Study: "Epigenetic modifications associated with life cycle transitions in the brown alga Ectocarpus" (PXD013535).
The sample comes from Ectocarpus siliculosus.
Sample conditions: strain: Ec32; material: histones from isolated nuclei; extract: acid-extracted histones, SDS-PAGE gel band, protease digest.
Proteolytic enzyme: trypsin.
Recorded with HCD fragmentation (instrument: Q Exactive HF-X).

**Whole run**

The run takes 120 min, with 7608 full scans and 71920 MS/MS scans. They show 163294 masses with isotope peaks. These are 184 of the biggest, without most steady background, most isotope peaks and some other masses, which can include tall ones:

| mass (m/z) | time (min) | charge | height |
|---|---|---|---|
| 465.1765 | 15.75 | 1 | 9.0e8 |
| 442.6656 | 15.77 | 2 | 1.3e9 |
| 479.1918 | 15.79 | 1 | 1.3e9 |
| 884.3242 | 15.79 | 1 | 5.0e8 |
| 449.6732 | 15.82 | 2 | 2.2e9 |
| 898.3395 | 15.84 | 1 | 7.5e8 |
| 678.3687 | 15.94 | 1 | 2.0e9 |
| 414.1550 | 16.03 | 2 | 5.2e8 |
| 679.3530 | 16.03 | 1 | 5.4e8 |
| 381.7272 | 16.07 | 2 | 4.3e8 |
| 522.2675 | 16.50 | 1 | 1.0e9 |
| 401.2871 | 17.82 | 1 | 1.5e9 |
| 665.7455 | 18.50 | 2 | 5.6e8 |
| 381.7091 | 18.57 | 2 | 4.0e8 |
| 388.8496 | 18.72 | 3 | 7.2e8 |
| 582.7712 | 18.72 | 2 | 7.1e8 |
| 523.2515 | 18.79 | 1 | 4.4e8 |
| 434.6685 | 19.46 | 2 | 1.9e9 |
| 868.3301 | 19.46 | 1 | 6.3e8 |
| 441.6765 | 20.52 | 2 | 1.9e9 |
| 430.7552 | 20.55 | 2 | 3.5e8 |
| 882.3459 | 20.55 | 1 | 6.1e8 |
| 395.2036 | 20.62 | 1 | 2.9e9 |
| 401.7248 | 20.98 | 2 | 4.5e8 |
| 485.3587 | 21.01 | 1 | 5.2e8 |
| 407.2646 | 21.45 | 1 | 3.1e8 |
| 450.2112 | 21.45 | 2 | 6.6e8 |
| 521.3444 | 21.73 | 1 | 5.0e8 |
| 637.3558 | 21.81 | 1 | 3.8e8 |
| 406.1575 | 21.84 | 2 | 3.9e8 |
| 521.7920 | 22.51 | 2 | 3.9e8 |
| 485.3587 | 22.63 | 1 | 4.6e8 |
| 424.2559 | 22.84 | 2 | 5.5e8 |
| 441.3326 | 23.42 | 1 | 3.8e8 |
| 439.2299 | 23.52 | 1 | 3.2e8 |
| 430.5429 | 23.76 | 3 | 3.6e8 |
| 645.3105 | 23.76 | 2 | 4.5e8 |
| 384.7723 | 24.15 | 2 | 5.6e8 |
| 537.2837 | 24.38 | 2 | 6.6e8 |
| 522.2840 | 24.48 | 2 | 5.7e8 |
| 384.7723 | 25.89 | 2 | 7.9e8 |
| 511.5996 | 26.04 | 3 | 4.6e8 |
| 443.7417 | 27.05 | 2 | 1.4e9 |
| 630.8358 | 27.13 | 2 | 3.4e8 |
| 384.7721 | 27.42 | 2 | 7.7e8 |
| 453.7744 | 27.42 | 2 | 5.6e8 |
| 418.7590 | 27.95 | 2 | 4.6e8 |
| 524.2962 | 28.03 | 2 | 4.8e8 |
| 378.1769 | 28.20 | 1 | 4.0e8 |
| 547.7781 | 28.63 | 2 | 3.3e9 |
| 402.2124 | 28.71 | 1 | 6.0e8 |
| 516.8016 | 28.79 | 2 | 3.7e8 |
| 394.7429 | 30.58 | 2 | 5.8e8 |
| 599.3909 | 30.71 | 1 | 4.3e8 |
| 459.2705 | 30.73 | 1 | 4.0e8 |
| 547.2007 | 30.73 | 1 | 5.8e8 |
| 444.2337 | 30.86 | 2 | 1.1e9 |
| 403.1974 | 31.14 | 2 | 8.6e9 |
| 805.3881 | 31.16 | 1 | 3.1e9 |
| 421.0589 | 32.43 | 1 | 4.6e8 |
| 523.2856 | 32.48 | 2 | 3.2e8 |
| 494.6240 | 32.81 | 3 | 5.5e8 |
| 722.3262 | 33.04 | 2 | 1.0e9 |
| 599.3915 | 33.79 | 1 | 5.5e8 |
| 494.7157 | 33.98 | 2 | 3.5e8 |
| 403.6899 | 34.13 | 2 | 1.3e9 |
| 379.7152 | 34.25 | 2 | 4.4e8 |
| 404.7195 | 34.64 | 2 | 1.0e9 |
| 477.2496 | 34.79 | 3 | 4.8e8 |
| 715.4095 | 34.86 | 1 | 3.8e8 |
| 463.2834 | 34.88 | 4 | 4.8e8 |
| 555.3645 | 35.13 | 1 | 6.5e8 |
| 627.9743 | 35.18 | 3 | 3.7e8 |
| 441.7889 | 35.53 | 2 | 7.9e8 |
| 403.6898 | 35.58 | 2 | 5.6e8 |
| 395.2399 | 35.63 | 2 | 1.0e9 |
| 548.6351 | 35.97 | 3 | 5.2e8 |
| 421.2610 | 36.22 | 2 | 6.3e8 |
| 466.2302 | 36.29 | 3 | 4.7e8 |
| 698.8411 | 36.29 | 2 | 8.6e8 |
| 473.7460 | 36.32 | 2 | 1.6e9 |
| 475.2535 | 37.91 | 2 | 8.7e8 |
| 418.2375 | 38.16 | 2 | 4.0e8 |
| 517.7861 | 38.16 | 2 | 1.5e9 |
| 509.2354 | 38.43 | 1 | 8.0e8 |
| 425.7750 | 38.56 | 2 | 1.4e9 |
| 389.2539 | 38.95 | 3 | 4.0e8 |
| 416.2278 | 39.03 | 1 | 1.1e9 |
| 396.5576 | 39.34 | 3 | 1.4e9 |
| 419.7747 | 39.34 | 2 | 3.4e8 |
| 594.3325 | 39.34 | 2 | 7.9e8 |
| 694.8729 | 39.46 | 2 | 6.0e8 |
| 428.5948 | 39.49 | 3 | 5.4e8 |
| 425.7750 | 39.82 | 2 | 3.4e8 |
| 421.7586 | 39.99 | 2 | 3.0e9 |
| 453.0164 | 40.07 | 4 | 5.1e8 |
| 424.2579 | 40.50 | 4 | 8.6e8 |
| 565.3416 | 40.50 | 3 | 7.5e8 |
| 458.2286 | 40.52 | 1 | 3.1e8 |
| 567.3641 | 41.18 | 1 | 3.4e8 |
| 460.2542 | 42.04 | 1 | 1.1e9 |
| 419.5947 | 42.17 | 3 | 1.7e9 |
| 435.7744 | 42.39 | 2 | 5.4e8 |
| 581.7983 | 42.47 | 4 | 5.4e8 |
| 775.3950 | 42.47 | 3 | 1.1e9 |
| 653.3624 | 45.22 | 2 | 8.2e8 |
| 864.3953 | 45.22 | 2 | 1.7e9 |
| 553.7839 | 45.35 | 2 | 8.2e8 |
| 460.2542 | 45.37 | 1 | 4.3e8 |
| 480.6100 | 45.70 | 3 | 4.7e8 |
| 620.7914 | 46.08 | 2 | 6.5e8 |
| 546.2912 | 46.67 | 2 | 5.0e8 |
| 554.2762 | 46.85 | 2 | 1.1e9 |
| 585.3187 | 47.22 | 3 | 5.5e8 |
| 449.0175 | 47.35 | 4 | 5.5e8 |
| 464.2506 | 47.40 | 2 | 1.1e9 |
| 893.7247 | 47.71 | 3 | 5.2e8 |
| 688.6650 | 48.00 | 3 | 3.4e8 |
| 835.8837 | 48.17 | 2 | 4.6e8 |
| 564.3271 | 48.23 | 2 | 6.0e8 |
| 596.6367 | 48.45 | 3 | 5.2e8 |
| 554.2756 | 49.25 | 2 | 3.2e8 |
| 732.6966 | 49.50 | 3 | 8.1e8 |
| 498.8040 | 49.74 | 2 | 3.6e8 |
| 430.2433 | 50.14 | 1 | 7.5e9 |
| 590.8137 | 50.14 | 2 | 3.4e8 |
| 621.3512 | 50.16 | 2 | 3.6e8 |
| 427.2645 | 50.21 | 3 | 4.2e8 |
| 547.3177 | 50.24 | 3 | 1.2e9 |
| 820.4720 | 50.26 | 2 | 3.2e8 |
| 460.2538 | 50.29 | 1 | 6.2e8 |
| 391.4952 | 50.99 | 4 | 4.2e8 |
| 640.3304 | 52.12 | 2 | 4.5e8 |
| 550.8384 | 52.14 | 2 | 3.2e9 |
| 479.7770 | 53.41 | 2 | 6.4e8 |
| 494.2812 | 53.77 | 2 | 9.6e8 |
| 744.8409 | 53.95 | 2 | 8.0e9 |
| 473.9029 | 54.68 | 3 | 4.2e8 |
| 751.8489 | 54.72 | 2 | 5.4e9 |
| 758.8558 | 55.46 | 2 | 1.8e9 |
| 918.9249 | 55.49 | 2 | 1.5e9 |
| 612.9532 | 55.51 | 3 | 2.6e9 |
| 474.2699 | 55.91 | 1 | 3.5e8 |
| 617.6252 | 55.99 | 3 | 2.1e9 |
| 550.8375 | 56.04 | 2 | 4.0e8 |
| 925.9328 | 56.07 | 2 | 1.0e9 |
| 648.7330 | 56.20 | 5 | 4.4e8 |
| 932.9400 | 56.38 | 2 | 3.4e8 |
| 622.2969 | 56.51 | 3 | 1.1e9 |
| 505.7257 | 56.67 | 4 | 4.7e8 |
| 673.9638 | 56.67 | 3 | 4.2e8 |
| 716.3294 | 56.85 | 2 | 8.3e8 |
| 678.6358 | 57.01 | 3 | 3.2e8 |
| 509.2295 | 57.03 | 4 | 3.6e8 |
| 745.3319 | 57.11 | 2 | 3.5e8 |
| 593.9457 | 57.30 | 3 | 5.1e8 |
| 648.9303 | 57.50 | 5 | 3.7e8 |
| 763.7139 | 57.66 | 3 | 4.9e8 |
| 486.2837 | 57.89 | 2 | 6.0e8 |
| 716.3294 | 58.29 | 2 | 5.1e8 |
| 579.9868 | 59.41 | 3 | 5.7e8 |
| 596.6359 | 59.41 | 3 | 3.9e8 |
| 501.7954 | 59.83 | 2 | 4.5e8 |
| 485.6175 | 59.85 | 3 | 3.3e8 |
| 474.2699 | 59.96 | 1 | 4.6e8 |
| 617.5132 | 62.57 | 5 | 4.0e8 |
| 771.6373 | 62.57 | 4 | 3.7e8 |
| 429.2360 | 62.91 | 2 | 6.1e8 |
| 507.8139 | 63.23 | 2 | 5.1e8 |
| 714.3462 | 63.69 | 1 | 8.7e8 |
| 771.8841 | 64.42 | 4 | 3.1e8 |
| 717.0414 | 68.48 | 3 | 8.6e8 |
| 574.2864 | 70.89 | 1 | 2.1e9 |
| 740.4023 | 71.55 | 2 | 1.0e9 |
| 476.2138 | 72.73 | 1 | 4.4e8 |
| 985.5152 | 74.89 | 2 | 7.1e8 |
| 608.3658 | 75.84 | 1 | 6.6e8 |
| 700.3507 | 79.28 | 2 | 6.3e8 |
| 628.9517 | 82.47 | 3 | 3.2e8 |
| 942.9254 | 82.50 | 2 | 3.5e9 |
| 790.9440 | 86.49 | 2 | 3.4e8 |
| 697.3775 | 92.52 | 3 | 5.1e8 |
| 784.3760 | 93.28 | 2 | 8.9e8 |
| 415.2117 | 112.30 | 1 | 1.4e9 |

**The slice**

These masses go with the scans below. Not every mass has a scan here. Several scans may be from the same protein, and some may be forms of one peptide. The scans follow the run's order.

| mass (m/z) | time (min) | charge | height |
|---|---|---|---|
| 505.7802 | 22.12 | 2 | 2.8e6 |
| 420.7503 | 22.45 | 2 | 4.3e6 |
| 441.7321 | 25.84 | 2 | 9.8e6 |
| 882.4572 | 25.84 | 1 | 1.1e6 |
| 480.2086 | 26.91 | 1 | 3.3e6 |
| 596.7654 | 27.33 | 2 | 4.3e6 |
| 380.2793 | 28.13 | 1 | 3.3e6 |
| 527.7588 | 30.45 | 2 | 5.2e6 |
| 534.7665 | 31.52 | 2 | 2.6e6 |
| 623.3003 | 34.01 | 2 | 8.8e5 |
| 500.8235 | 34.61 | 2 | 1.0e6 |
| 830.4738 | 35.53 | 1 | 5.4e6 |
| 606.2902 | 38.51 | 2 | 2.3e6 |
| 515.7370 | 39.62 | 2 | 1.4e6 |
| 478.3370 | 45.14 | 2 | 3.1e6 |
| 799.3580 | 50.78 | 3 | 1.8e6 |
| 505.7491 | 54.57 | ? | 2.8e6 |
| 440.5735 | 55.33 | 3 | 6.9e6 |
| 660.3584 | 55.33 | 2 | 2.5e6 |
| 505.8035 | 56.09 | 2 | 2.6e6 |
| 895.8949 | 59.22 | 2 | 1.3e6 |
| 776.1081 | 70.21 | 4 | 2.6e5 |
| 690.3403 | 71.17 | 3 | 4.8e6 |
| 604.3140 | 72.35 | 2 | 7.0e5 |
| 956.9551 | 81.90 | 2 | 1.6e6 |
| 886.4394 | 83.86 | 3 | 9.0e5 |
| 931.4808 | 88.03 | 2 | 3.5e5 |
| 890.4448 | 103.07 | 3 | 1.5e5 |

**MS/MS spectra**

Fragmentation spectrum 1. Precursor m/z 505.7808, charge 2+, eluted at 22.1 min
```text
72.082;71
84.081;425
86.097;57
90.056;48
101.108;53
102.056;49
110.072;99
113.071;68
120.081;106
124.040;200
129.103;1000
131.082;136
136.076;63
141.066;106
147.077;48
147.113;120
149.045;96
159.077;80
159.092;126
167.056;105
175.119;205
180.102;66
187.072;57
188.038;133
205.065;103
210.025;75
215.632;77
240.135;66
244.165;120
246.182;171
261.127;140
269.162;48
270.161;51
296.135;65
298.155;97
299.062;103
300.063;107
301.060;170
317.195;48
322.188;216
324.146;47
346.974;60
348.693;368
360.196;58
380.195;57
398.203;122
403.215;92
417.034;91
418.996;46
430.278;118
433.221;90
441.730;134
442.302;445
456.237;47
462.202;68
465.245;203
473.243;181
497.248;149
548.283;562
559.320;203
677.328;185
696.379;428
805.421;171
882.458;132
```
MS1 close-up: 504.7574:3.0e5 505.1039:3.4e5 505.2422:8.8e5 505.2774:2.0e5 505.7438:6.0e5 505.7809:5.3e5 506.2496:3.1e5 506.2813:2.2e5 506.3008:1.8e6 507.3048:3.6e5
Best candidate: KWHELAAR
Match probability: 99%
Protein: Adenosylhomocysteinase (SAH1, D7G8Q4)
Matched peaks: 175.119 [y(1)], 317.195 [y(3)], 430.278 [y(4)], 559.320 [y(5)], 696.379 [y(6)], 348.693 [y(6)++], 882.458 [y(7)], 441.730 [y(7)++], 433.221 [y(7)-NH3++], 298.155 [b(2)-NH3], 101.108 [a(1)], 380.195 [internal HEL], 84.081 [imm. K-NH3], 86.097 [imm. L/I], 102.056 [imm. E], 110.072 [imm. H], 159.092 [imm. W]
Probable co-eluting peptide: GM[Oxidation]KEPEFR (2+), giving 205.065 [b(2)], 322.188 [y(2)], 462.202 [b(4)], 548.283 [y(4)], 677.328 [y(5)], 805.421 [y(6)]

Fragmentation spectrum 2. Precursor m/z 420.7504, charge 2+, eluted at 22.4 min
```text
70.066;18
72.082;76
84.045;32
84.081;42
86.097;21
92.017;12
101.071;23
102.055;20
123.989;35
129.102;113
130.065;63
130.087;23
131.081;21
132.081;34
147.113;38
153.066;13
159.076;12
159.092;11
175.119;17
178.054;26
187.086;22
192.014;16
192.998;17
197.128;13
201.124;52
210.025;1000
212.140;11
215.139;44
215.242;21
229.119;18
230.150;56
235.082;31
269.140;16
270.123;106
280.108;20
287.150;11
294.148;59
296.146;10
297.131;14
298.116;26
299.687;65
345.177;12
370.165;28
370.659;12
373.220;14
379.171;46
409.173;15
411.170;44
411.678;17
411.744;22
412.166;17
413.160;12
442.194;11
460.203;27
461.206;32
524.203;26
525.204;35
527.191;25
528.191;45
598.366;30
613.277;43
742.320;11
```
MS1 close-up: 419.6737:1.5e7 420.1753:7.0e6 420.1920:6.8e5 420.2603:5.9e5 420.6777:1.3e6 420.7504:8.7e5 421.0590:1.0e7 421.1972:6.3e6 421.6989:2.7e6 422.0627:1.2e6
Best candidate: ELPKTPR
Match probability: 75%
Alternative assignments: anything else [25%]
Protein: Adenosylhomocysteinase (SAH1, D7G8Q4), if the peptide is right
Matched peaks: 175.119 [y(1)], 373.220 [y(3)], 598.366 [y(5)], 299.687 [y(5)++], 102.055 [a(1)], 215.139 [a(2)], 411.744 [precursor-H2O++], 70.066 [imm. P], 84.045 [imm. E-H2O], 84.081 [imm. K-NH3], 86.097 [imm. L/I]

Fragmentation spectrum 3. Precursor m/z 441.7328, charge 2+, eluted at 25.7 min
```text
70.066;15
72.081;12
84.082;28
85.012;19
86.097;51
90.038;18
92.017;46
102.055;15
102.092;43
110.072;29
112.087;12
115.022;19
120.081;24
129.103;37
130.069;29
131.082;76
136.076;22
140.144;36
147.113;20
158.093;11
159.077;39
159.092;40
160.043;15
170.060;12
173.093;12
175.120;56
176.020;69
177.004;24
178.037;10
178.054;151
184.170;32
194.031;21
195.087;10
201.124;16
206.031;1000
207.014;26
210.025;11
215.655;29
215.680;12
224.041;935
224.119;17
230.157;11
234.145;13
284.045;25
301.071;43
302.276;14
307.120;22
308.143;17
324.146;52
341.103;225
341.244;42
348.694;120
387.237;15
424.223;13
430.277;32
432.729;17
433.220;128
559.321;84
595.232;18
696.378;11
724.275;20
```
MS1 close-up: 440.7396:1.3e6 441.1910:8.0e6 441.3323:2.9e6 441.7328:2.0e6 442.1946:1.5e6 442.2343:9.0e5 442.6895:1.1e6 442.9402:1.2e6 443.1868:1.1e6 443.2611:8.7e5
Compared with scan 1, this peptide measures about 128.10 Da lighter. The peaks in common include scan 1's y(1), y(4), y(5), y(6) and y(6)++.
Best candidate: WHELAAR
Match probability: 95%
Protein: Adenosylhomocysteinase (SAH1, D7G8Q4)
Matched peaks: 175.120 [y(1)], 430.277 [y(4)], 559.321 [y(5)], 696.378 [y(6)], 348.694 [y(6)++], 324.146 [b(2)], 158.093 [y(1)-NH3], 432.729 [precursor-H2O++], 433.220 [precursor-NH3++], 86.097 [imm. L/I], 102.055 [imm. E], 110.072 [imm. H], 112.087 [imm. R-NH3], 159.092 [imm. W]

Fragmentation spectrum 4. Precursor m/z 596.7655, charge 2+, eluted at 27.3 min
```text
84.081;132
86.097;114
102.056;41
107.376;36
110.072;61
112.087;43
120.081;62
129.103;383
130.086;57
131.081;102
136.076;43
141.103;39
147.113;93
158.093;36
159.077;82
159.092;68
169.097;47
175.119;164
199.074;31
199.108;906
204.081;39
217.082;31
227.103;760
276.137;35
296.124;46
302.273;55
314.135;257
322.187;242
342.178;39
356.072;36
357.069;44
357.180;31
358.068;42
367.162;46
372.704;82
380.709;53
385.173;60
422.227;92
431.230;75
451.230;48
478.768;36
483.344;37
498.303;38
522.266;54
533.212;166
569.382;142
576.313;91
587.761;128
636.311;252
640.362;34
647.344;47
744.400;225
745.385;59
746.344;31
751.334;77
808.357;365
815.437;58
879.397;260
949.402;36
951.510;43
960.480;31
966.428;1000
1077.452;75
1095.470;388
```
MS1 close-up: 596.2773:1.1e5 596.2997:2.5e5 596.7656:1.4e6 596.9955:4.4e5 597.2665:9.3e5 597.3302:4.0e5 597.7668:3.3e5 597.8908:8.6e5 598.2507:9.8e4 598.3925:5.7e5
Best candidate: PESAGDNAEFR
Match probability: 99%
Protein: Adenosylhomocysteinase (SAH1, D7G8Q4)
Matched peaks: 175.119 [y(1)], 322.187 [y(2)], 451.230 [y(3)], 522.266 [y(4)], 636.311 [y(5)], 751.334 [y(6)], 808.357 [y(7)], 879.397 [y(8)], 966.428 [y(9)], 1095.470 [y(10)], 227.103 [b(2)], 314.135 [b(3)], 385.173 [b(4)], 158.093 [y(1)-NH3], 949.402 [y(9)-NH3], 1077.452 [y(10)-H2O], 296.124 [b(3)-H2O], 367.162 [b(4)-H2O], 199.108 [a(2)], 587.761 [precursor-H2O++], 131.081 [internal SA-CO], 159.077 [internal SA], 217.082 [internal ES], 102.056 [imm. E], 112.087 [imm. R-NH3], 120.081 [imm. F]

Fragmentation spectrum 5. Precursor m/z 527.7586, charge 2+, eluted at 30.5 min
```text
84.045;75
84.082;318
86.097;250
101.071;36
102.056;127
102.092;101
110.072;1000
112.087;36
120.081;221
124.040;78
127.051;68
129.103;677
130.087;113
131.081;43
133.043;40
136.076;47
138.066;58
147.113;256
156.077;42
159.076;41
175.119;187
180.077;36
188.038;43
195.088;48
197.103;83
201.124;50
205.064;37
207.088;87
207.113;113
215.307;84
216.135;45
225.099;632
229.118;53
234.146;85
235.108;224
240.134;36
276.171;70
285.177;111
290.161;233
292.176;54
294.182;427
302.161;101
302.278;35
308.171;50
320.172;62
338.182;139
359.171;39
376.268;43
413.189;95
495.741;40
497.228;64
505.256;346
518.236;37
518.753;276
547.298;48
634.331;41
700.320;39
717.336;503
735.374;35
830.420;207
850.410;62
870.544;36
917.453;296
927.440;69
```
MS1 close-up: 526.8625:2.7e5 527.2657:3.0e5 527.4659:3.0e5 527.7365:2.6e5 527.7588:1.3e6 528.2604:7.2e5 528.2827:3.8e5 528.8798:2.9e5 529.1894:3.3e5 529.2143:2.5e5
Best candidate: HSLPDGLC[Carbamidomethyl]R
Match probability: 99%
Protein: Adenosylhomocysteinase (SAH1, D7G8Q4)
Matched peaks: 175.119 [y(1)], 505.256 [y(4)], 717.336 [y(6)], 359.171 [y(6)++], 830.420 [y(7)], 917.453 [y(8)], 225.099 [b(2)], 338.182 [b(3)], 207.088 [b(2)-H2O], 320.172 [b(3)-H2O], 197.103 [a(2)], 518.753 [precursor-H2O++], 201.124 [internal SL], 86.097 [imm. L/I], 110.072 [imm. H], 112.087 [imm. R-NH3], 133.043 [imm. C(cam)]

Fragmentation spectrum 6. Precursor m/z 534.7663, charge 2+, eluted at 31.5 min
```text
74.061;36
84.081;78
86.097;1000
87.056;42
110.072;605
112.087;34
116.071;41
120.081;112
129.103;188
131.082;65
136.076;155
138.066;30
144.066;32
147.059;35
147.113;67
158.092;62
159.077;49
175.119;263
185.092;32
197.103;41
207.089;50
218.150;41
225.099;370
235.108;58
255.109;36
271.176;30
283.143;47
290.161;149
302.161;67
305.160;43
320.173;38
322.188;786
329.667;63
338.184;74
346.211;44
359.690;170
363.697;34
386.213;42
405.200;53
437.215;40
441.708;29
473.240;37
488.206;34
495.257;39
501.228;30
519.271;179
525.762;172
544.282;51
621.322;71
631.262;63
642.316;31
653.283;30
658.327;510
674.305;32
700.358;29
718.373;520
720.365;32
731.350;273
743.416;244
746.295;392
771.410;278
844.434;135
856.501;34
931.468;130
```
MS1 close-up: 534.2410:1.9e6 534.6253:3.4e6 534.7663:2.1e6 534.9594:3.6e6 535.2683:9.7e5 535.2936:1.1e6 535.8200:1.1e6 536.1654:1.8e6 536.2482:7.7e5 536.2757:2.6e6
Compared with scan 5, this peptide measures about 14.02 Da heavier. Recurring here: that scan's b(2) and b(3). Moved by the same mass: that scan's y(4) to 519.271, y(6) to 731.350, y(7) to 844.434, y(8) to 931.468.
Best candidate: HSLPDGLC[Carbamidomethyl]R[Methyl]
Match probability: 85%
Alternative assignments: anything else [15%]
Protein: Adenosylhomocysteinase (SAH1, D7G8Q4)
Matched peaks: 519.271 [y(4)], 731.350 [y(6)], 844.434 [y(7)], 931.468 [y(8)], 225.099 [b(2)], 338.184 [b(3)], 720.365 [b(7)], 207.089 [b(2)-H2O], 320.173 [b(3)-H2O], 197.103 [a(2)], 525.762 [precursor-H2O++], 86.097 [imm. L/I], 110.072 [imm. H]

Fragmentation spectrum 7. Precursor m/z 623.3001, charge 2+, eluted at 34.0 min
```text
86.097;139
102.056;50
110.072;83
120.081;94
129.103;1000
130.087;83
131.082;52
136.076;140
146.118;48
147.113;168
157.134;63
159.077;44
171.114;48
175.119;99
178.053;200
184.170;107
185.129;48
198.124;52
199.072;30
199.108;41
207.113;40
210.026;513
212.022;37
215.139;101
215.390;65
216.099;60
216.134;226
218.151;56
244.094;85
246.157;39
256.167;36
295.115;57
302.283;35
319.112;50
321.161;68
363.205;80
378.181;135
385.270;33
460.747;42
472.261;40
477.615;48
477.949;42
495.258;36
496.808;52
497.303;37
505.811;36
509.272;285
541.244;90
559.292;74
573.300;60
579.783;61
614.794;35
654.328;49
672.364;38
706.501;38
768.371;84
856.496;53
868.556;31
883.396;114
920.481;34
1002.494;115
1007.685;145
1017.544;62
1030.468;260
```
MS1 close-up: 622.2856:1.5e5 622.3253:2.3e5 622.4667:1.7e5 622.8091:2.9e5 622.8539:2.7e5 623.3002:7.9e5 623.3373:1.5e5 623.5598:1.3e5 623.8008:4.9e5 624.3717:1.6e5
Best candidate: SKFDNLYGC[Propionamide]K
Match probability: 75%
Alternative assignments: anything else [25%]
Protein: Adenosylhomocysteinase (SAH1, D7G8Q4), if the peptide is right
Matched peaks: 147.113 [y(1)], 321.161 [y(2)], 378.181 [y(3)], 541.244 [y(4)], 654.328 [y(5)], 768.371 [y(6)], 883.396 [y(7)], 1030.468 [y(8)], 579.783 [y(9)++], 216.134 [b(2)], 363.205 [b(3)], 129.103 [y(1)-H2O], 130.087 [y(1)-NH3], 198.124 [b(2)-H2O], 199.108 [b(2)-NH3], 86.097 [imm. L/I], 120.081 [imm. F], 136.076 [imm. Y]

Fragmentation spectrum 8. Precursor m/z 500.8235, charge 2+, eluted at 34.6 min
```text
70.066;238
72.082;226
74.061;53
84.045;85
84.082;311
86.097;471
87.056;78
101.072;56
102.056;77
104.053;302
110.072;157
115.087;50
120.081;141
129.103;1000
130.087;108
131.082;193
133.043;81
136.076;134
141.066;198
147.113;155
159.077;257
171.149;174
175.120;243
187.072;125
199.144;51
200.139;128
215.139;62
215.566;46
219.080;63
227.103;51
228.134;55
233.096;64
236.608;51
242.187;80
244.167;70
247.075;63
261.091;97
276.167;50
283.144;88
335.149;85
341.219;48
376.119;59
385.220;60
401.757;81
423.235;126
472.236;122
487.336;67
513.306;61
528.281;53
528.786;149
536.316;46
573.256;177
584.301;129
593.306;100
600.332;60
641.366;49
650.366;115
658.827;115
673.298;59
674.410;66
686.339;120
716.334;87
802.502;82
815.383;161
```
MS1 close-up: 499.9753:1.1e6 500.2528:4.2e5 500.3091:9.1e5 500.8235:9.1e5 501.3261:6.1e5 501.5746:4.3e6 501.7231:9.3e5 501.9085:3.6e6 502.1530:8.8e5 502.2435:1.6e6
Best candidate: VVKLDTVVK
Match probability: 55%
Alternative assignments: anything else [45%]
Protein: Adenosylhomocysteinase (SAH1, D7G8Q4), if the peptide is right
Matched peaks: 147.113 [y(1)], 674.410 [y(6)], 802.502 [y(7)], 401.757 [y(7)++], 199.144 [b(2)], 129.103 [y(1)-H2O], 130.087 [y(1)-NH3], 215.139 [y(4)-NH3++], 171.149 [a(2)], 72.082 [imm. V], 74.061 [imm. T], 84.082 [imm. K-NH3], 86.097 [imm. L/I]

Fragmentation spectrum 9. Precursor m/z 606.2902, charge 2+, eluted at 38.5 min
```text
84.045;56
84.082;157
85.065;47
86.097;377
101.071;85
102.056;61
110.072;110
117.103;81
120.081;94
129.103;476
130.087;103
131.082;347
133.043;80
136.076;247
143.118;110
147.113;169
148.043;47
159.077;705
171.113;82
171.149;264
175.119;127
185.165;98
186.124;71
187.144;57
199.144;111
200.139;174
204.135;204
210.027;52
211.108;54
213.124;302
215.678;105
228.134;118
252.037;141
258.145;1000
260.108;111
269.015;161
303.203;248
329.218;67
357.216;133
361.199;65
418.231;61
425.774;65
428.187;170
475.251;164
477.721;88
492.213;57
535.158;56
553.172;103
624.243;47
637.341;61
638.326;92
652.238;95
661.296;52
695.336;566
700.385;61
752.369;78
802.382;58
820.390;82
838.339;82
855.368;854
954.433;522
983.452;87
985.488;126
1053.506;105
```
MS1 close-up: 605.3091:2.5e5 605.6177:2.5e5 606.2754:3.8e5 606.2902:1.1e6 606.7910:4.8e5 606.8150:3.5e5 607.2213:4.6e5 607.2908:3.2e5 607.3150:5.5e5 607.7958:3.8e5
Best candidate: SAVVC[Carbamidomethyl]GYGDVGK
Match probability: 99%
Protein: Adenosylhomocysteinase (SAH1, D7G8Q4)
Matched peaks: 147.113 [y(1)], 204.135 [y(2)], 303.203 [y(3)], 418.231 [y(4)], 475.251 [y(5)], 695.336 [y(7)], 855.368 [y(8)], 428.187 [y(8)++], 954.433 [y(9)], 477.721 [y(9)++], 1053.506 [y(10)], 159.077 [b(2)], 258.145 [b(3)], 357.216 [b(4)], 129.103 [y(1)-H2O], 130.087 [y(1)-NH3], 186.124 [y(2)-H2O], 838.339 [y(8)-NH3], 131.082 [a(2)], 329.218 [a(4)], 143.118 [internal AV-CO], 171.113 [internal AV], 171.149 [internal VV-CO], 199.144 [internal VV], 260.108 [internal VC[Carbamidomethyl]], 84.082 [imm. K-NH3], 133.043 [imm. C(cam)], 136.076 [imm. Y]

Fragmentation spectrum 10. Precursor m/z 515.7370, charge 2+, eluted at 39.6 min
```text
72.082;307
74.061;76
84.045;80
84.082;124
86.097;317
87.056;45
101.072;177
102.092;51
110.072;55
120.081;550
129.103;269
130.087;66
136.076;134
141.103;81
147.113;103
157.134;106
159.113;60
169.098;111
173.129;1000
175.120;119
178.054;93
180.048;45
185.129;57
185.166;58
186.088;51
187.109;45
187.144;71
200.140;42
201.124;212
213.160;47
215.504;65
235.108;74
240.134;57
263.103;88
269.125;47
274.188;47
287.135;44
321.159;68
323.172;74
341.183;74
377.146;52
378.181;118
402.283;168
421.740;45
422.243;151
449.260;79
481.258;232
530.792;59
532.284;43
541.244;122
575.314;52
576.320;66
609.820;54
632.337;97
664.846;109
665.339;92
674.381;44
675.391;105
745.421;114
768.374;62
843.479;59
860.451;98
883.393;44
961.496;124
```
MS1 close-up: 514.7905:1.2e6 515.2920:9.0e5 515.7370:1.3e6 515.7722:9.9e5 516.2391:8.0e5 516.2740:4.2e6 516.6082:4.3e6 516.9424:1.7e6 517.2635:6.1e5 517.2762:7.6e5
Best candidate: FDNLYGC[Propionamide]K
Match probability: 75%
Alternative assignments: anything else [25%]
Protein: Adenosylhomocysteinase (SAH1, D7G8Q4), if the peptide is right
Matched peaks: 147.113 [y(1)], 321.159 [y(2)], 378.181 [y(3)], 541.244 [y(4)], 768.374 [y(6)], 883.393 [y(7)], 263.103 [b(2)], 377.146 [b(3)], 129.103 [y(1)-H2O], 130.087 [y(1)-NH3], 235.108 [a(2)], 84.082 [imm. K-NH3], 86.097 [imm. L/I], 87.056 [imm. N], 120.081 [imm. F], 136.076 [imm. Y]

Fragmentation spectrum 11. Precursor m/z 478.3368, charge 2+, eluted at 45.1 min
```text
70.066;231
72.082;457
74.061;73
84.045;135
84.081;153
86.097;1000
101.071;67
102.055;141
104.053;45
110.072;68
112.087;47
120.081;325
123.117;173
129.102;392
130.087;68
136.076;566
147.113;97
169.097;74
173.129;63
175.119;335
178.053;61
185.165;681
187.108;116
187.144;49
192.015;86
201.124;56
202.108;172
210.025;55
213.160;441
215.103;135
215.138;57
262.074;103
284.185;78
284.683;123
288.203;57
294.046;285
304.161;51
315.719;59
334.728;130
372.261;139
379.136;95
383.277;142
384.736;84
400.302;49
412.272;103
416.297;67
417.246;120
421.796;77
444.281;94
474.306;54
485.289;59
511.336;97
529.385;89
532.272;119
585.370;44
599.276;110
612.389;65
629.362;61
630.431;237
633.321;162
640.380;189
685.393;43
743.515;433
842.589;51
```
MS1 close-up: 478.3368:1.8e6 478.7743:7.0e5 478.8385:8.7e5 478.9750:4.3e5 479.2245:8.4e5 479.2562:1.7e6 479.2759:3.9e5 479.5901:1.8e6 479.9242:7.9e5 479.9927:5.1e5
Best candidate: IVLTIIKR
Match probability: 99%
Protein: Adenosylhomocysteinase (SAH1, D7G8Q4)
Matched peaks: 175.119 [y(1)], 416.297 [y(3)], 529.385 [y(4)], 630.431 [y(5)], 315.719 [y(5)++], 743.515 [y(6)], 372.261 [y(6)++], 842.589 [y(7)], 421.796 [y(7)++], 213.160 [b(2)], 185.165 [a(2)], 187.144 [internal LT-CO], 215.138 [internal LT], 72.082 [imm. V], 74.061 [imm. T], 84.081 [imm. K-NH3], 86.097 [imm. L/I], 112.087 [imm. R-NH3]
Probable co-eluting peptide: RLLQEYTDIER (3+), giving 304.161 [y(2)], 383.277 [b(3)], 417.246 [y(3)], 511.336 [b(4)], 532.272 [y(4)], 633.321 [y(5)], 640.380 [b(5)]

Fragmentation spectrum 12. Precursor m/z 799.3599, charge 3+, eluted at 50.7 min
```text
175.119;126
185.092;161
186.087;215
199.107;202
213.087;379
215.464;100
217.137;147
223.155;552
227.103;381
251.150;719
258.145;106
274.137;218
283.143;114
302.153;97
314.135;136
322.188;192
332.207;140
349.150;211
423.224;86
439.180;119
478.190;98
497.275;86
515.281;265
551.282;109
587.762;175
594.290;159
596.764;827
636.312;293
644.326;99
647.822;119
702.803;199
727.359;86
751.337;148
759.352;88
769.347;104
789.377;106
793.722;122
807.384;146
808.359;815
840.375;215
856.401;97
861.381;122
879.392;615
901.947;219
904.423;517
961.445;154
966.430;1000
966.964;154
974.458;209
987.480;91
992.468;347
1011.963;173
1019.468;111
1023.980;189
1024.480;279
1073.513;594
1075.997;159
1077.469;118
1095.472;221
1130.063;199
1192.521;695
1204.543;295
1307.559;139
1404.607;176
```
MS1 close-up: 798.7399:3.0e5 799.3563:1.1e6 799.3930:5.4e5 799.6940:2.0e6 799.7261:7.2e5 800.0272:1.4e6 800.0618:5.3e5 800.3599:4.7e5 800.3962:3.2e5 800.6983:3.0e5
Against scan 4, this peptide measures about 1203.54 Da heavier. The peaks in common include scan 4's y(1), y(2), y(5), y(6), y(7), y(9) and y(10).
Best candidate: NAYEKDGTLPDPESAGDNAEFR
Match probability: 99%
Protein: Adenosylhomocysteinase (SAH1, D7G8Q4)
Matched peaks: 175.119 [y(1)], 322.188 [y(2)], 636.312 [y(5)], 751.337 [y(6)], 808.359 [y(7)], 966.430 [y(9)], 1095.472 [y(10)], 1192.521 [y(11)], 596.764 [y(11)++], 1307.559 [y(12)], 1404.607 [y(13)], 702.803 [y(13)++], 186.087 [b(2)], 349.150 [b(3)], 478.190 [b(4)], 879.392 [b(8)], 992.468 [b(9)], 1204.543 [b(11)], 759.352 [b(14)++], 1077.469 [y(10)-H2O], 587.762 [y(11)-H2O++], 861.381 [b(8)-H2O], 974.458 [b(9)-H2O], 185.092 [internal PD-CO], 199.107 [internal PE-CO], 213.087 [internal PD], 227.103 [internal PE], 258.145 [internal EK], 314.135 [internal PES], 423.224 [internal LPDP], 439.180 [internal PDPE]

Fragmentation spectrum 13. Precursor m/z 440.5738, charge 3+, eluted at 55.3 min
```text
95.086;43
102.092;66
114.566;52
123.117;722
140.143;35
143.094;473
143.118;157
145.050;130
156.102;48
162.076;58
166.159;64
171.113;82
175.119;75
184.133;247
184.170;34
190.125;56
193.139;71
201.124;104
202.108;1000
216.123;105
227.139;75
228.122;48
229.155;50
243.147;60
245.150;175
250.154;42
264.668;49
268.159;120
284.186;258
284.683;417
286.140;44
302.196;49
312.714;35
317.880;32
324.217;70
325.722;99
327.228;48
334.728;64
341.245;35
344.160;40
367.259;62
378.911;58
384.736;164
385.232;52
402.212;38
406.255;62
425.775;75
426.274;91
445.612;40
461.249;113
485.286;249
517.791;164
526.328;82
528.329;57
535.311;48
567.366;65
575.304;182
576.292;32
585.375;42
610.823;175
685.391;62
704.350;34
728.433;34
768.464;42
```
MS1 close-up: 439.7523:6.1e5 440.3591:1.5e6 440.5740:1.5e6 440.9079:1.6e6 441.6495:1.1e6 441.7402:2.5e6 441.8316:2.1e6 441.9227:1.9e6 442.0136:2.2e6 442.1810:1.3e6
Best candidate: VADISLADFGRR
Match probability: 99%
Protein: Adenosylhomocysteinase (SAH1, D7G8Q4)
Matched peaks: 175.119 [y(1)], 535.311 [y(4)], 268.159 [y(4)++], 461.249 [y(8)++], 517.791 [y(9)++], 575.304 [y(10)++], 610.823 [y(11)++], 171.113 [b(2)], 286.140 [b(3)], 704.350 [y(6)-NH3], 143.118 [a(2)]

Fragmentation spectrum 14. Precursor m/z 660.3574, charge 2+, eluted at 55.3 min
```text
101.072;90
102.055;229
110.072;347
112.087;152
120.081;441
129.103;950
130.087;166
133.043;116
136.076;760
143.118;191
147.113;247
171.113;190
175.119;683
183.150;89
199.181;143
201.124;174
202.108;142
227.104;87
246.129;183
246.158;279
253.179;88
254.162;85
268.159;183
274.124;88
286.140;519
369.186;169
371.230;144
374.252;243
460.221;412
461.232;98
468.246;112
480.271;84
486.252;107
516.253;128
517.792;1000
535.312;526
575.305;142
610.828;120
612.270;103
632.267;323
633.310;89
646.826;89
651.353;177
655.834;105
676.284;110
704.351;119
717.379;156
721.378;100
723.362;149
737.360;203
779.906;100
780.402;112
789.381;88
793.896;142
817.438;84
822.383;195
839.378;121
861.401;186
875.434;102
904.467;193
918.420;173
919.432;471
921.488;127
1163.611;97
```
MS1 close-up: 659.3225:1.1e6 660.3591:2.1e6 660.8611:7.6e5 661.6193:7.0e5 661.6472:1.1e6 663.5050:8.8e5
The same neutral mass as scan 13, at another charge and at about the same time. Shared peaks include scan 13's b(2), b(3), y(1), y(4), y(9)++, y(10)++ and y(11)++.
Best candidate: VADISLADFGRR
Match probability: 99%
Protein: Adenosylhomocysteinase (SAH1, D7G8Q4)
Matched peaks: 175.119 [y(1)], 535.312 [y(4)], 721.378 [y(6)], 921.488 [y(8)], 517.792 [y(9)++], 575.305 [y(10)++], 610.828 [y(11)++], 171.113 [b(2)], 286.140 [b(3)], 486.252 [b(5)], 633.310 [y(5)-NH3], 704.351 [y(6)-NH3], 817.438 [y(7)-NH3], 904.467 [y(8)-NH3], 468.246 [b(5)-H2O], 143.118 [a(2)], 651.353 [precursor-H2O++], 112.087 [imm. R-NH3], 120.081 [imm. F]

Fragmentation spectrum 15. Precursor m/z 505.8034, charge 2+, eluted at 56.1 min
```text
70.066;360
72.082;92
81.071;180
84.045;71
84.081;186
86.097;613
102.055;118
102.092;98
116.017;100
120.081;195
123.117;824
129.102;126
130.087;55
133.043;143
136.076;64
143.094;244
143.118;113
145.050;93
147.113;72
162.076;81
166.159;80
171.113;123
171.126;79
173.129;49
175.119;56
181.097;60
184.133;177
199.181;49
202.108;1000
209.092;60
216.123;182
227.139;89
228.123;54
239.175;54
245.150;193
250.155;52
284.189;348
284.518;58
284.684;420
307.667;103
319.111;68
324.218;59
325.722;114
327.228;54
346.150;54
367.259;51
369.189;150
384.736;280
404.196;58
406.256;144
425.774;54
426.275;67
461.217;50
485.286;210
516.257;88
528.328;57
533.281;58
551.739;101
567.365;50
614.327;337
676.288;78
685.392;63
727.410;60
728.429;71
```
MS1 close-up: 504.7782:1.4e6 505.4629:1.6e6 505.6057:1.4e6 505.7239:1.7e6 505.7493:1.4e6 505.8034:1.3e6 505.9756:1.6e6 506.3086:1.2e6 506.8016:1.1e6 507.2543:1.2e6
Best candidate: GLLLPENVR
Match probability: 95%
Protein: Uncharacterized protein (Esi_0055_0115, D7G453)
Matched peaks: 175.119 [y(1)], 614.327 [y(5)], 307.667 [y(5)++], 727.410 [y(6)], 171.113 [b(2)], 143.118 [a(2)], 70.066 [imm. P], 72.082 [imm. V], 84.045 [imm. E-H2O], 86.097 [imm. L/I], 102.055 [imm. E]

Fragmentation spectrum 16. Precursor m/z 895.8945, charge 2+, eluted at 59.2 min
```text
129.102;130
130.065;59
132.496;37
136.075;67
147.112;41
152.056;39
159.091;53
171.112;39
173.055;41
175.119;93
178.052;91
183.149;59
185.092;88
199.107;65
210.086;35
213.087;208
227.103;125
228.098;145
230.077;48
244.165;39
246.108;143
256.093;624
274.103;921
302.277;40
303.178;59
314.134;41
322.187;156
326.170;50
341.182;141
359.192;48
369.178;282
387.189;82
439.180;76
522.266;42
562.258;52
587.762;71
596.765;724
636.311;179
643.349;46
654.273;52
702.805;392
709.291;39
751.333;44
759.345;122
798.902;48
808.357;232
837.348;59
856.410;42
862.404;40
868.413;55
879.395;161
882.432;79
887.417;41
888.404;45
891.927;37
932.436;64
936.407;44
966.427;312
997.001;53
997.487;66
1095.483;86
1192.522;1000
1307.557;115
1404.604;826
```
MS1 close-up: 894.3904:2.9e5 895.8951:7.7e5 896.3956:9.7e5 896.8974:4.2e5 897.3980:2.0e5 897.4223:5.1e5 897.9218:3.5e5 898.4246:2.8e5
Against scan 4, this peptide measures about 598.26 Da heavier. The peaks in common include scan 4's y(1), y(2), y(4), y(5), y(6), y(7), y(8) and y(9).
Best candidate: DGTLPDPESAGDNAEFR
Match probability: 99%
Protein: Adenosylhomocysteinase (SAH1, D7G8Q4)
Matched peaks: 175.119 [y(1)], 322.187 [y(2)], 522.266 [y(4)], 636.311 [y(5)], 751.333 [y(6)], 808.357 [y(7)], 879.395 [y(8)], 966.427 [y(9)], 1192.522 [y(11)], 596.765 [y(11)++], 1307.557 [y(12)], 654.273 [y(12)++], 1404.604 [y(13)], 702.805 [y(13)++], 759.345 [y(14)++], 173.055 [b(2)], 274.103 [b(3)], 387.189 [b(4)], 587.762 [y(11)-H2O++], 256.093 [b(3)-H2O], 369.178 [b(4)-H2O], 246.108 [a(3)], 359.192 [a(4)], 185.092 [internal PD-CO], 199.107 [internal PE-CO], 213.087 [internal PD], 227.103 [internal PE], 230.077 [internal DN], 314.134 [internal PES], 326.170 [internal LPD], 439.180 [internal PDPE]

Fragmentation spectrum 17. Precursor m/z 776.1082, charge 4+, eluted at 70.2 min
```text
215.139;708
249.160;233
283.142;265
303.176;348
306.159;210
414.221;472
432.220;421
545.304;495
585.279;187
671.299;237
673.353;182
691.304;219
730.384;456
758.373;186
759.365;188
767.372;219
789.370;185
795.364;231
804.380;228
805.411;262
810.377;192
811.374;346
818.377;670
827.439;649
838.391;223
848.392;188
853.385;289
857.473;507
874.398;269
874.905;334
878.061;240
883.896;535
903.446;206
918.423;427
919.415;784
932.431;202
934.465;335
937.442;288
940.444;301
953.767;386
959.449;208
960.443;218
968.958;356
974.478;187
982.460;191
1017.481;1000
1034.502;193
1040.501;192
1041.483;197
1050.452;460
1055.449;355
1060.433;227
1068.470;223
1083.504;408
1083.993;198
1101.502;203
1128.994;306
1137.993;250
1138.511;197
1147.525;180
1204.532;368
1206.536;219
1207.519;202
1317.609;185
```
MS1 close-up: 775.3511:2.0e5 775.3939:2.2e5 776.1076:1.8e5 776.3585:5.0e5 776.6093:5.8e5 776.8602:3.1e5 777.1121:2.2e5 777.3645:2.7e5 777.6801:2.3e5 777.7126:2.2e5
Best candidate: EIDIAEHEMPGLMSC[Carbamidomethyl]REEFPGQLEGAR
Match probability: 99%
Protein: Adenosylhomocysteinase (SAH1, D7G8Q4)
Matched peaks: 303.176 [y(3)], 432.220 [y(4)], 545.304 [y(5)], 673.353 [y(6)], 730.384 [y(7)], 827.439 [y(8)], 414.221 [y(8)++], 818.377 [y(14)++], 883.896 [y(15)++], 940.444 [y(16)++], 968.958 [y(17)++], 1017.481 [y(18)++], 1147.525 [y(20)++], 953.767 [y(25)+++], 937.442 [b(8)], 1068.470 [b(9)], 1137.993 [b(19)++], 874.905 [y(15)-H2O++], 960.443 [y(17)-NH3++], 1138.511 [y(20)-H2O++], 1207.519 [y(21)-NH3++], 919.415 [b(8)-H2O], 1050.452 [b(9)-H2O], 1204.532 [b(11)-H2O], 1317.609 [b(12)-H2O], 1055.449 [b(18)-H2O++], 1128.994 [b(19)-H2O++], 1206.536 [b(21)-NH3++], 215.139 [a(2)], 283.142 [internal PGQ]

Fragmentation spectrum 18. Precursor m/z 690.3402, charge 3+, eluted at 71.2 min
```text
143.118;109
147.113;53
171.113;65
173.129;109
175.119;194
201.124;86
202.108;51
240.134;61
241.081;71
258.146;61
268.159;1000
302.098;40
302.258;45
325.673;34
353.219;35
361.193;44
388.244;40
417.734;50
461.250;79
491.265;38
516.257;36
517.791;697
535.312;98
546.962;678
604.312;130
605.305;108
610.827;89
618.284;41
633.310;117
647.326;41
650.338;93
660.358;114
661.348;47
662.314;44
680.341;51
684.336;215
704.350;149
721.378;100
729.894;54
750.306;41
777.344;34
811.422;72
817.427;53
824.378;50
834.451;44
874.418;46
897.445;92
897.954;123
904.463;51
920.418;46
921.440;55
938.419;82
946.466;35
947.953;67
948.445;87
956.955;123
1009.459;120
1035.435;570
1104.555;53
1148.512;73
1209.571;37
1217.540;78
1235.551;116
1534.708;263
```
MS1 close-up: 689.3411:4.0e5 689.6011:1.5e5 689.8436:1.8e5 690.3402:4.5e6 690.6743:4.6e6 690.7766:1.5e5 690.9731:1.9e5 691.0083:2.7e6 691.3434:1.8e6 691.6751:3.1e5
Compared with scan 14, this peptide measures about 749.30 Da heavier. Recurring here: scan 14's y(1), y(4), y(6), y(9)++ and y(11)++. Moved by the same mass: that scan's b(2) to 920.418 (b(8) here), b(3) to 1035.435 (b(9) here), b(5) to 1235.551 (b(11) here).
Best candidate: [Acetyl]-SEGDYRVADISLADFGRR
Match probability: 99%
Protein: Adenosylhomocysteinase (SAH1, D7G8Q4)
Matched peaks: 175.119 [y(1)], 388.244 [y(3)], 535.312 [y(4)], 268.159 [y(4)++], 650.338 [y(5)], 325.673 [y(5)++], 721.378 [y(6)], 361.193 [y(6)++], 834.451 [y(7)], 417.734 [y(7)++], 461.250 [y(8)++], 517.791 [y(9)++], 610.827 [y(11)++], 660.358 [y(12)++], 604.312 [y(16)+++], 647.326 [y(17)+++], 750.306 [b(6)], 920.418 [b(8)], 1035.435 [b(9)], 1148.512 [b(10)], 1235.551 [b(11)], 618.284 [b(11)++], 1534.708 [b(14)], 947.953 [b(17)++], 633.310 [y(5)-NH3], 704.350 [y(6)-NH3], 817.427 [y(7)-NH3], 904.463 [y(8)-NH3], 729.894 [y(13)-NH3++], 811.422 [y(14)-NH3++], 897.445 [y(16)-NH3++], 241.081 [b(2)-H2O], 1217.540 [b(11)-H2O], 684.336 [precursor-H2O+++], 143.118 [internal VA-CO], 171.113 [internal VA], 173.129 [internal IS-CO], 201.124 [internal IS], 302.098 [internal EGD], 897.954 [y(16)-NH3++ M+1]

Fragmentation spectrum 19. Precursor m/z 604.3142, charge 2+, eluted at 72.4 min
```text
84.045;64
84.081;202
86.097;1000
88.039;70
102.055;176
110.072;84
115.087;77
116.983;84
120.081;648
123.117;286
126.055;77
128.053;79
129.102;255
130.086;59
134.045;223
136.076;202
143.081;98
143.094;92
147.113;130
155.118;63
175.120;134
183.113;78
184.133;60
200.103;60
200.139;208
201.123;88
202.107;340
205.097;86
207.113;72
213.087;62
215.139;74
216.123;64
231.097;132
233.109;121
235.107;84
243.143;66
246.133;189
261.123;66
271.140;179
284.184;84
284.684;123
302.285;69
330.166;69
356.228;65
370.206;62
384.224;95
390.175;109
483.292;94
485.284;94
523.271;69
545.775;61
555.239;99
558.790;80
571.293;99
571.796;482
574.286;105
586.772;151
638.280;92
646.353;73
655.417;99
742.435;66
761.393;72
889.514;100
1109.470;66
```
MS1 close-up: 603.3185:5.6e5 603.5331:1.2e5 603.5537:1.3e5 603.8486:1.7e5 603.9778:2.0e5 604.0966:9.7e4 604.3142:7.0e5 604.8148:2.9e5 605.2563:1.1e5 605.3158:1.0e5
Best candidate: AAGAIVYVTEVD
Match probability: 90%
Protein: Adenosylhomocysteinase (SAH1, D7G8Q4)
Matched peaks: 134.045 [y(1)], 143.081 [b(2)], 200.103 [b(3)], 271.140 [b(4)], 384.224 [b(5)], 483.292 [b(6)], 646.353 [b(7)], 115.087 [a(2)], 243.143 [a(4)], 356.228 [a(5)], 330.166 [internal VTE], 84.045 [imm. E-H2O], 86.097 [imm. L/I], 88.039 [imm. D], 102.055 [imm. E], 136.076 [imm. Y]

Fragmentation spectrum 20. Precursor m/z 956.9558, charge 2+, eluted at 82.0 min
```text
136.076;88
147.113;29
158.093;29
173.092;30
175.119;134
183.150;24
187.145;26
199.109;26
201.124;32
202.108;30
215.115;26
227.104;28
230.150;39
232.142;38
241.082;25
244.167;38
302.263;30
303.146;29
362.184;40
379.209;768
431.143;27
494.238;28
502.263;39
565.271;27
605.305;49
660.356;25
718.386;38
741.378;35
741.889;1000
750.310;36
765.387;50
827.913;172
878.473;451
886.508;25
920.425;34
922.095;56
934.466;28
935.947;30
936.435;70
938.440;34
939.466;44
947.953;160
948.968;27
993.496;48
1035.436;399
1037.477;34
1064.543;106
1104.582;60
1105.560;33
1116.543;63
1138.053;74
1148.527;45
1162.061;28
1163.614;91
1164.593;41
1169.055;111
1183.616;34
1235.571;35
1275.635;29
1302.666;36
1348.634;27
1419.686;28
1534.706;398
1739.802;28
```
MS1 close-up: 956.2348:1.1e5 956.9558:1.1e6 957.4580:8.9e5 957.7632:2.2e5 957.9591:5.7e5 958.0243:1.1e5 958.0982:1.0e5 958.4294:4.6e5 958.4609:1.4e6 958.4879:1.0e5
Against scan 18, this peptide measures about 156.10 Da lighter. The peaks in common include scan 18's b(6), b(8), b(9), b(10), b(11), b(14) and y(1). Shifted by that mass: scan 18's y(3) to 232.142 (y(2) here), y(4) to 379.209 (y(3) here), y(5) to 494.238 (y(4) here), y(6) to 565.271 (y(5) here).
Best candidate: [Acetyl]-SEGDYRVADISLADFGR
Match probability: 99%
Protein: Adenosylhomocysteinase (SAH1, D7G8Q4)
Matched peaks: 175.119 [y(1)], 232.142 [y(2)], 379.209 [y(3)], 494.238 [y(4)], 565.271 [y(5)], 765.387 [y(7)], 878.473 [y(8)], 993.496 [y(9)], 1064.543 [y(10)], 1163.614 [y(11)], 660.356 [y(12)++], 741.889 [y(13)++], 827.913 [y(15)++], 431.143 [b(4)], 750.310 [b(6)], 920.425 [b(8)], 1035.436 [b(9)], 1148.527 [b(10)], 1235.571 [b(11)], 1348.634 [b(12)], 1419.686 [b(13)], 1534.706 [b(14)], 158.093 [y(1)-NH3], 215.115 [y(2)-NH3], 362.184 [y(3)-NH3], 1302.666 [y(12)-NH3], 241.082 [b(2)-H2O], 947.953 [precursor-H2O++], 201.124 [internal IS], 136.076 [imm. Y]

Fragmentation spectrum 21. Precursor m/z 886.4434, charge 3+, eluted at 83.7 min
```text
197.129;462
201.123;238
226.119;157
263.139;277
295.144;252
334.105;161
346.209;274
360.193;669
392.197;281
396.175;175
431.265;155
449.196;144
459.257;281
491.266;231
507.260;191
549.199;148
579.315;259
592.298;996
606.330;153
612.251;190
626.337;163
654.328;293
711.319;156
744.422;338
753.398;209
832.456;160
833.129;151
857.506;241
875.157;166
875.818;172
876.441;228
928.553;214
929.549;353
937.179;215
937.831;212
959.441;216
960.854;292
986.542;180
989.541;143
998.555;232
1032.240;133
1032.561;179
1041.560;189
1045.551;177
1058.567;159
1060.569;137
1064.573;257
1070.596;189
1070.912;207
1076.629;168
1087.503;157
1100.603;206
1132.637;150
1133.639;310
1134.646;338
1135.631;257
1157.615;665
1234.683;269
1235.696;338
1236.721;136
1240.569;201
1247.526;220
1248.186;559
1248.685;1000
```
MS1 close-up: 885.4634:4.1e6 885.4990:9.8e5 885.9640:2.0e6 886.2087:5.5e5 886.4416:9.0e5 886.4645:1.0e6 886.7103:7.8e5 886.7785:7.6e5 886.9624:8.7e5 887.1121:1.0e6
Best candidate: LYMMEKDESLLFPAINVNDSVTK
Match probability: 60%
Alternative assignments: anything else [40%]
Protein: Adenosylhomocysteinase (SAH1, D7G8Q4), if the peptide is right
Matched peaks: 876.441 [y(8)], 989.541 [y(9)], 1060.569 [y(10)], 1157.615 [y(11)], 579.315 [y(11)++], 1240.569 [b(10)], 986.542 [y(18)-H2O++]

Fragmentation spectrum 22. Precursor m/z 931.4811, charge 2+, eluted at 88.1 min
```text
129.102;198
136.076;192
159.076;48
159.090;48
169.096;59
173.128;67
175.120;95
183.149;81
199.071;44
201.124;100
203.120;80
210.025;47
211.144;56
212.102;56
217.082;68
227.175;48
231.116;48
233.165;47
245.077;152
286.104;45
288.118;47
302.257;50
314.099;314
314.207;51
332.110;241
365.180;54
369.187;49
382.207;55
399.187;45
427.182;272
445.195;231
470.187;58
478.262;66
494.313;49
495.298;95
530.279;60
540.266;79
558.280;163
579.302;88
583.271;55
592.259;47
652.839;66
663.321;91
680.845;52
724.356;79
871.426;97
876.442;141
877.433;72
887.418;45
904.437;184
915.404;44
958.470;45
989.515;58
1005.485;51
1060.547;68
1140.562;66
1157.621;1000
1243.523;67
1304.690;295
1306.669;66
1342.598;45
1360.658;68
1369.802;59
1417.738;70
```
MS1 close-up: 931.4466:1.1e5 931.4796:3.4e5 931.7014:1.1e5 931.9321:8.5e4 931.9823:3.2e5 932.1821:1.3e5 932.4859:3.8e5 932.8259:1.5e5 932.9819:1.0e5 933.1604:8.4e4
Best candidate: DESLLFPAINVNDSVTK
Match probability: 99%
Protein: Adenosylhomocysteinase (SAH1, D7G8Q4)
Matched peaks: 663.321 [y(6)], 876.442 [y(8)], 989.515 [y(9)], 1060.547 [y(10)], 1157.621 [y(11)], 579.302 [y(11)++], 1304.690 [y(12)], 652.839 [y(12)++], 245.077 [b(2)], 332.110 [b(3)], 445.195 [b(4)], 558.280 [b(5)], 129.102 [y(1)-H2O], 314.099 [b(3)-H2O], 427.182 [b(4)-H2O], 540.266 [b(5)-H2O], 217.082 [a(2)], 530.279 [a(5)], 169.096 [internal PA], 173.128 [internal SL-CO], 201.124 [internal SL], 227.175 [internal LL], 314.207 [internal SLL]

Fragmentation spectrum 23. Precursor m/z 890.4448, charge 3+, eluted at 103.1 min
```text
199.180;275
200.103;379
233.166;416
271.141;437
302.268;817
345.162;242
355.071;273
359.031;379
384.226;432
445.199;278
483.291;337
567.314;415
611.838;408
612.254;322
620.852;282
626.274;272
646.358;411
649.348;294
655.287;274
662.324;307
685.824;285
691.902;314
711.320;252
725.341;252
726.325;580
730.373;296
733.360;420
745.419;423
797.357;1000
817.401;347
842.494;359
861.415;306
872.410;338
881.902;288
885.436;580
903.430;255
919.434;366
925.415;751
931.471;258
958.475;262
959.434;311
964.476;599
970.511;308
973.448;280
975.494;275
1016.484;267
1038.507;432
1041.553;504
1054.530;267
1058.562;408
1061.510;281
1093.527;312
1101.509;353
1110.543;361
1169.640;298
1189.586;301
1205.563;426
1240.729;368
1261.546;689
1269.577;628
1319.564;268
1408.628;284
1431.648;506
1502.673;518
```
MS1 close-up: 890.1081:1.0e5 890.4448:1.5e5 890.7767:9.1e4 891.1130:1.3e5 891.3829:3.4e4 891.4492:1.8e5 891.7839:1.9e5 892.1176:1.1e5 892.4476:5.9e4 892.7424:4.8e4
Best candidate: AAGAIVYVTEVDPIC[Carbamidomethyl]ALQAAM[Oxidation]EGFR at M+1
Match probability: 99%
Protein: Adenosylhomocysteinase (SAH1, D7G8Q4)
Matched peaks: 655.287 [y(5)], 726.325 [y(6)], 797.357 [y(7)], 925.415 [y(8)], 1038.507 [y(9)], 1269.577 [y(11)], 1093.527 [y(19)++], 200.103 [b(3)], 271.141 [b(4)], 384.226 [b(5)], 483.291 [b(6)], 646.358 [b(7)], 745.419 [b(8)], 1189.586 [b(12)], 662.324 [y(6)-CH4SO], 733.360 [y(7)-CH4SO], 626.274 [y(11)-H2O++], 903.430 [y(16)-NH3++], 345.162 [internal IC[Carbamidomethyl]A]

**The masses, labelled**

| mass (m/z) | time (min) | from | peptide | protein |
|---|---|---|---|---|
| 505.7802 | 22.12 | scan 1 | KWHELAAR | SAH1 |
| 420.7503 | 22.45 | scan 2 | ELPKTPR (uncertain) | SAH1, if the peptide is right |
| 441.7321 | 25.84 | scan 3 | WHELAAR | SAH1 |
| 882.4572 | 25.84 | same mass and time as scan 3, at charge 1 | WHELAAR | SAH1 |
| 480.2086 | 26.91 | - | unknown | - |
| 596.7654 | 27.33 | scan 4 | PESAGDNAEFR | SAH1 |
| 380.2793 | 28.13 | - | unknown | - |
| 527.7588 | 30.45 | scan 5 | HSLPDGLC[Carbamidomethyl]R | SAH1 |
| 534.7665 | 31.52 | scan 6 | HSLPDGLC[Carbamidomethyl]R[Methyl] | SAH1 |
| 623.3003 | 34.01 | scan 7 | SKFDNLYGC[Propionamide]K (uncertain) | SAH1, if the peptide is right |
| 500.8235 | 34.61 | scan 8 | VVKLDTVVK (uncertain) | SAH1, if the peptide is right |
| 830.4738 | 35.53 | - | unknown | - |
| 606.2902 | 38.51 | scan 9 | SAVVC[Carbamidomethyl]GYGDVGK | SAH1 |
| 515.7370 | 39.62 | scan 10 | FDNLYGC[Propionamide]K (uncertain) | SAH1, if the peptide is right |
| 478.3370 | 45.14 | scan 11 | IVLTIIKR | SAH1 |
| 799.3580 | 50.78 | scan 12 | NAYEKDGTLPDPESAGDNAEFR | SAH1 |
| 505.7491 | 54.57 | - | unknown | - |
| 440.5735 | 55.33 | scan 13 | VADISLADFGRR | SAH1 |
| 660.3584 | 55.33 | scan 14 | VADISLADFGRR | SAH1 |
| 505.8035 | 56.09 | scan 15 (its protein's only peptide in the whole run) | GLLLPENVR | Uncharacterized protein (D7G453) (rests on one peptide) |
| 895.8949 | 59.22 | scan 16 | DGTLPDPESAGDNAEFR | SAH1 |
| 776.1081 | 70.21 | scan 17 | EIDIAEHEMPGLMSC[Carbamidomethyl]REEFPGQLEGAR | SAH1 |
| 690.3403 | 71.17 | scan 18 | [Acetyl]-SEGDYRVADISLADFGRR | SAH1 |
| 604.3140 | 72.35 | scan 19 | AAGAIVYVTEVD | SAH1 |
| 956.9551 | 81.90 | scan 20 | [Acetyl]-SEGDYRVADISLADFGR | SAH1 |
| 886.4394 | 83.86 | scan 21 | LYMMEKDESLLFPAINVNDSVTK (uncertain) | SAH1, if the peptide is right |
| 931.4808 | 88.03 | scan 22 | DESLLFPAINVNDSVTK | SAH1 |
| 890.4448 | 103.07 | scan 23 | AAGAIVYVTEVDPIC[Carbamidomethyl]ALQAAM[Oxidation]EGFR at M+1 | SAH1 |

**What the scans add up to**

- Scans 1, 3, 4, 5, 6, 9, 11, 12, 13, 14, 16, 17, 18, 19, 20, 22 and 23: 15 peptides of Adenosylhomocysteinase (SAH1, D7G8Q4). These scans cover residues 2-46, 150-179, 187-194, 215-231, 242-250, 260-271 and 279-303 of its 479 residues. Scans 2, 7, 8, 10 and 21 may belong here too.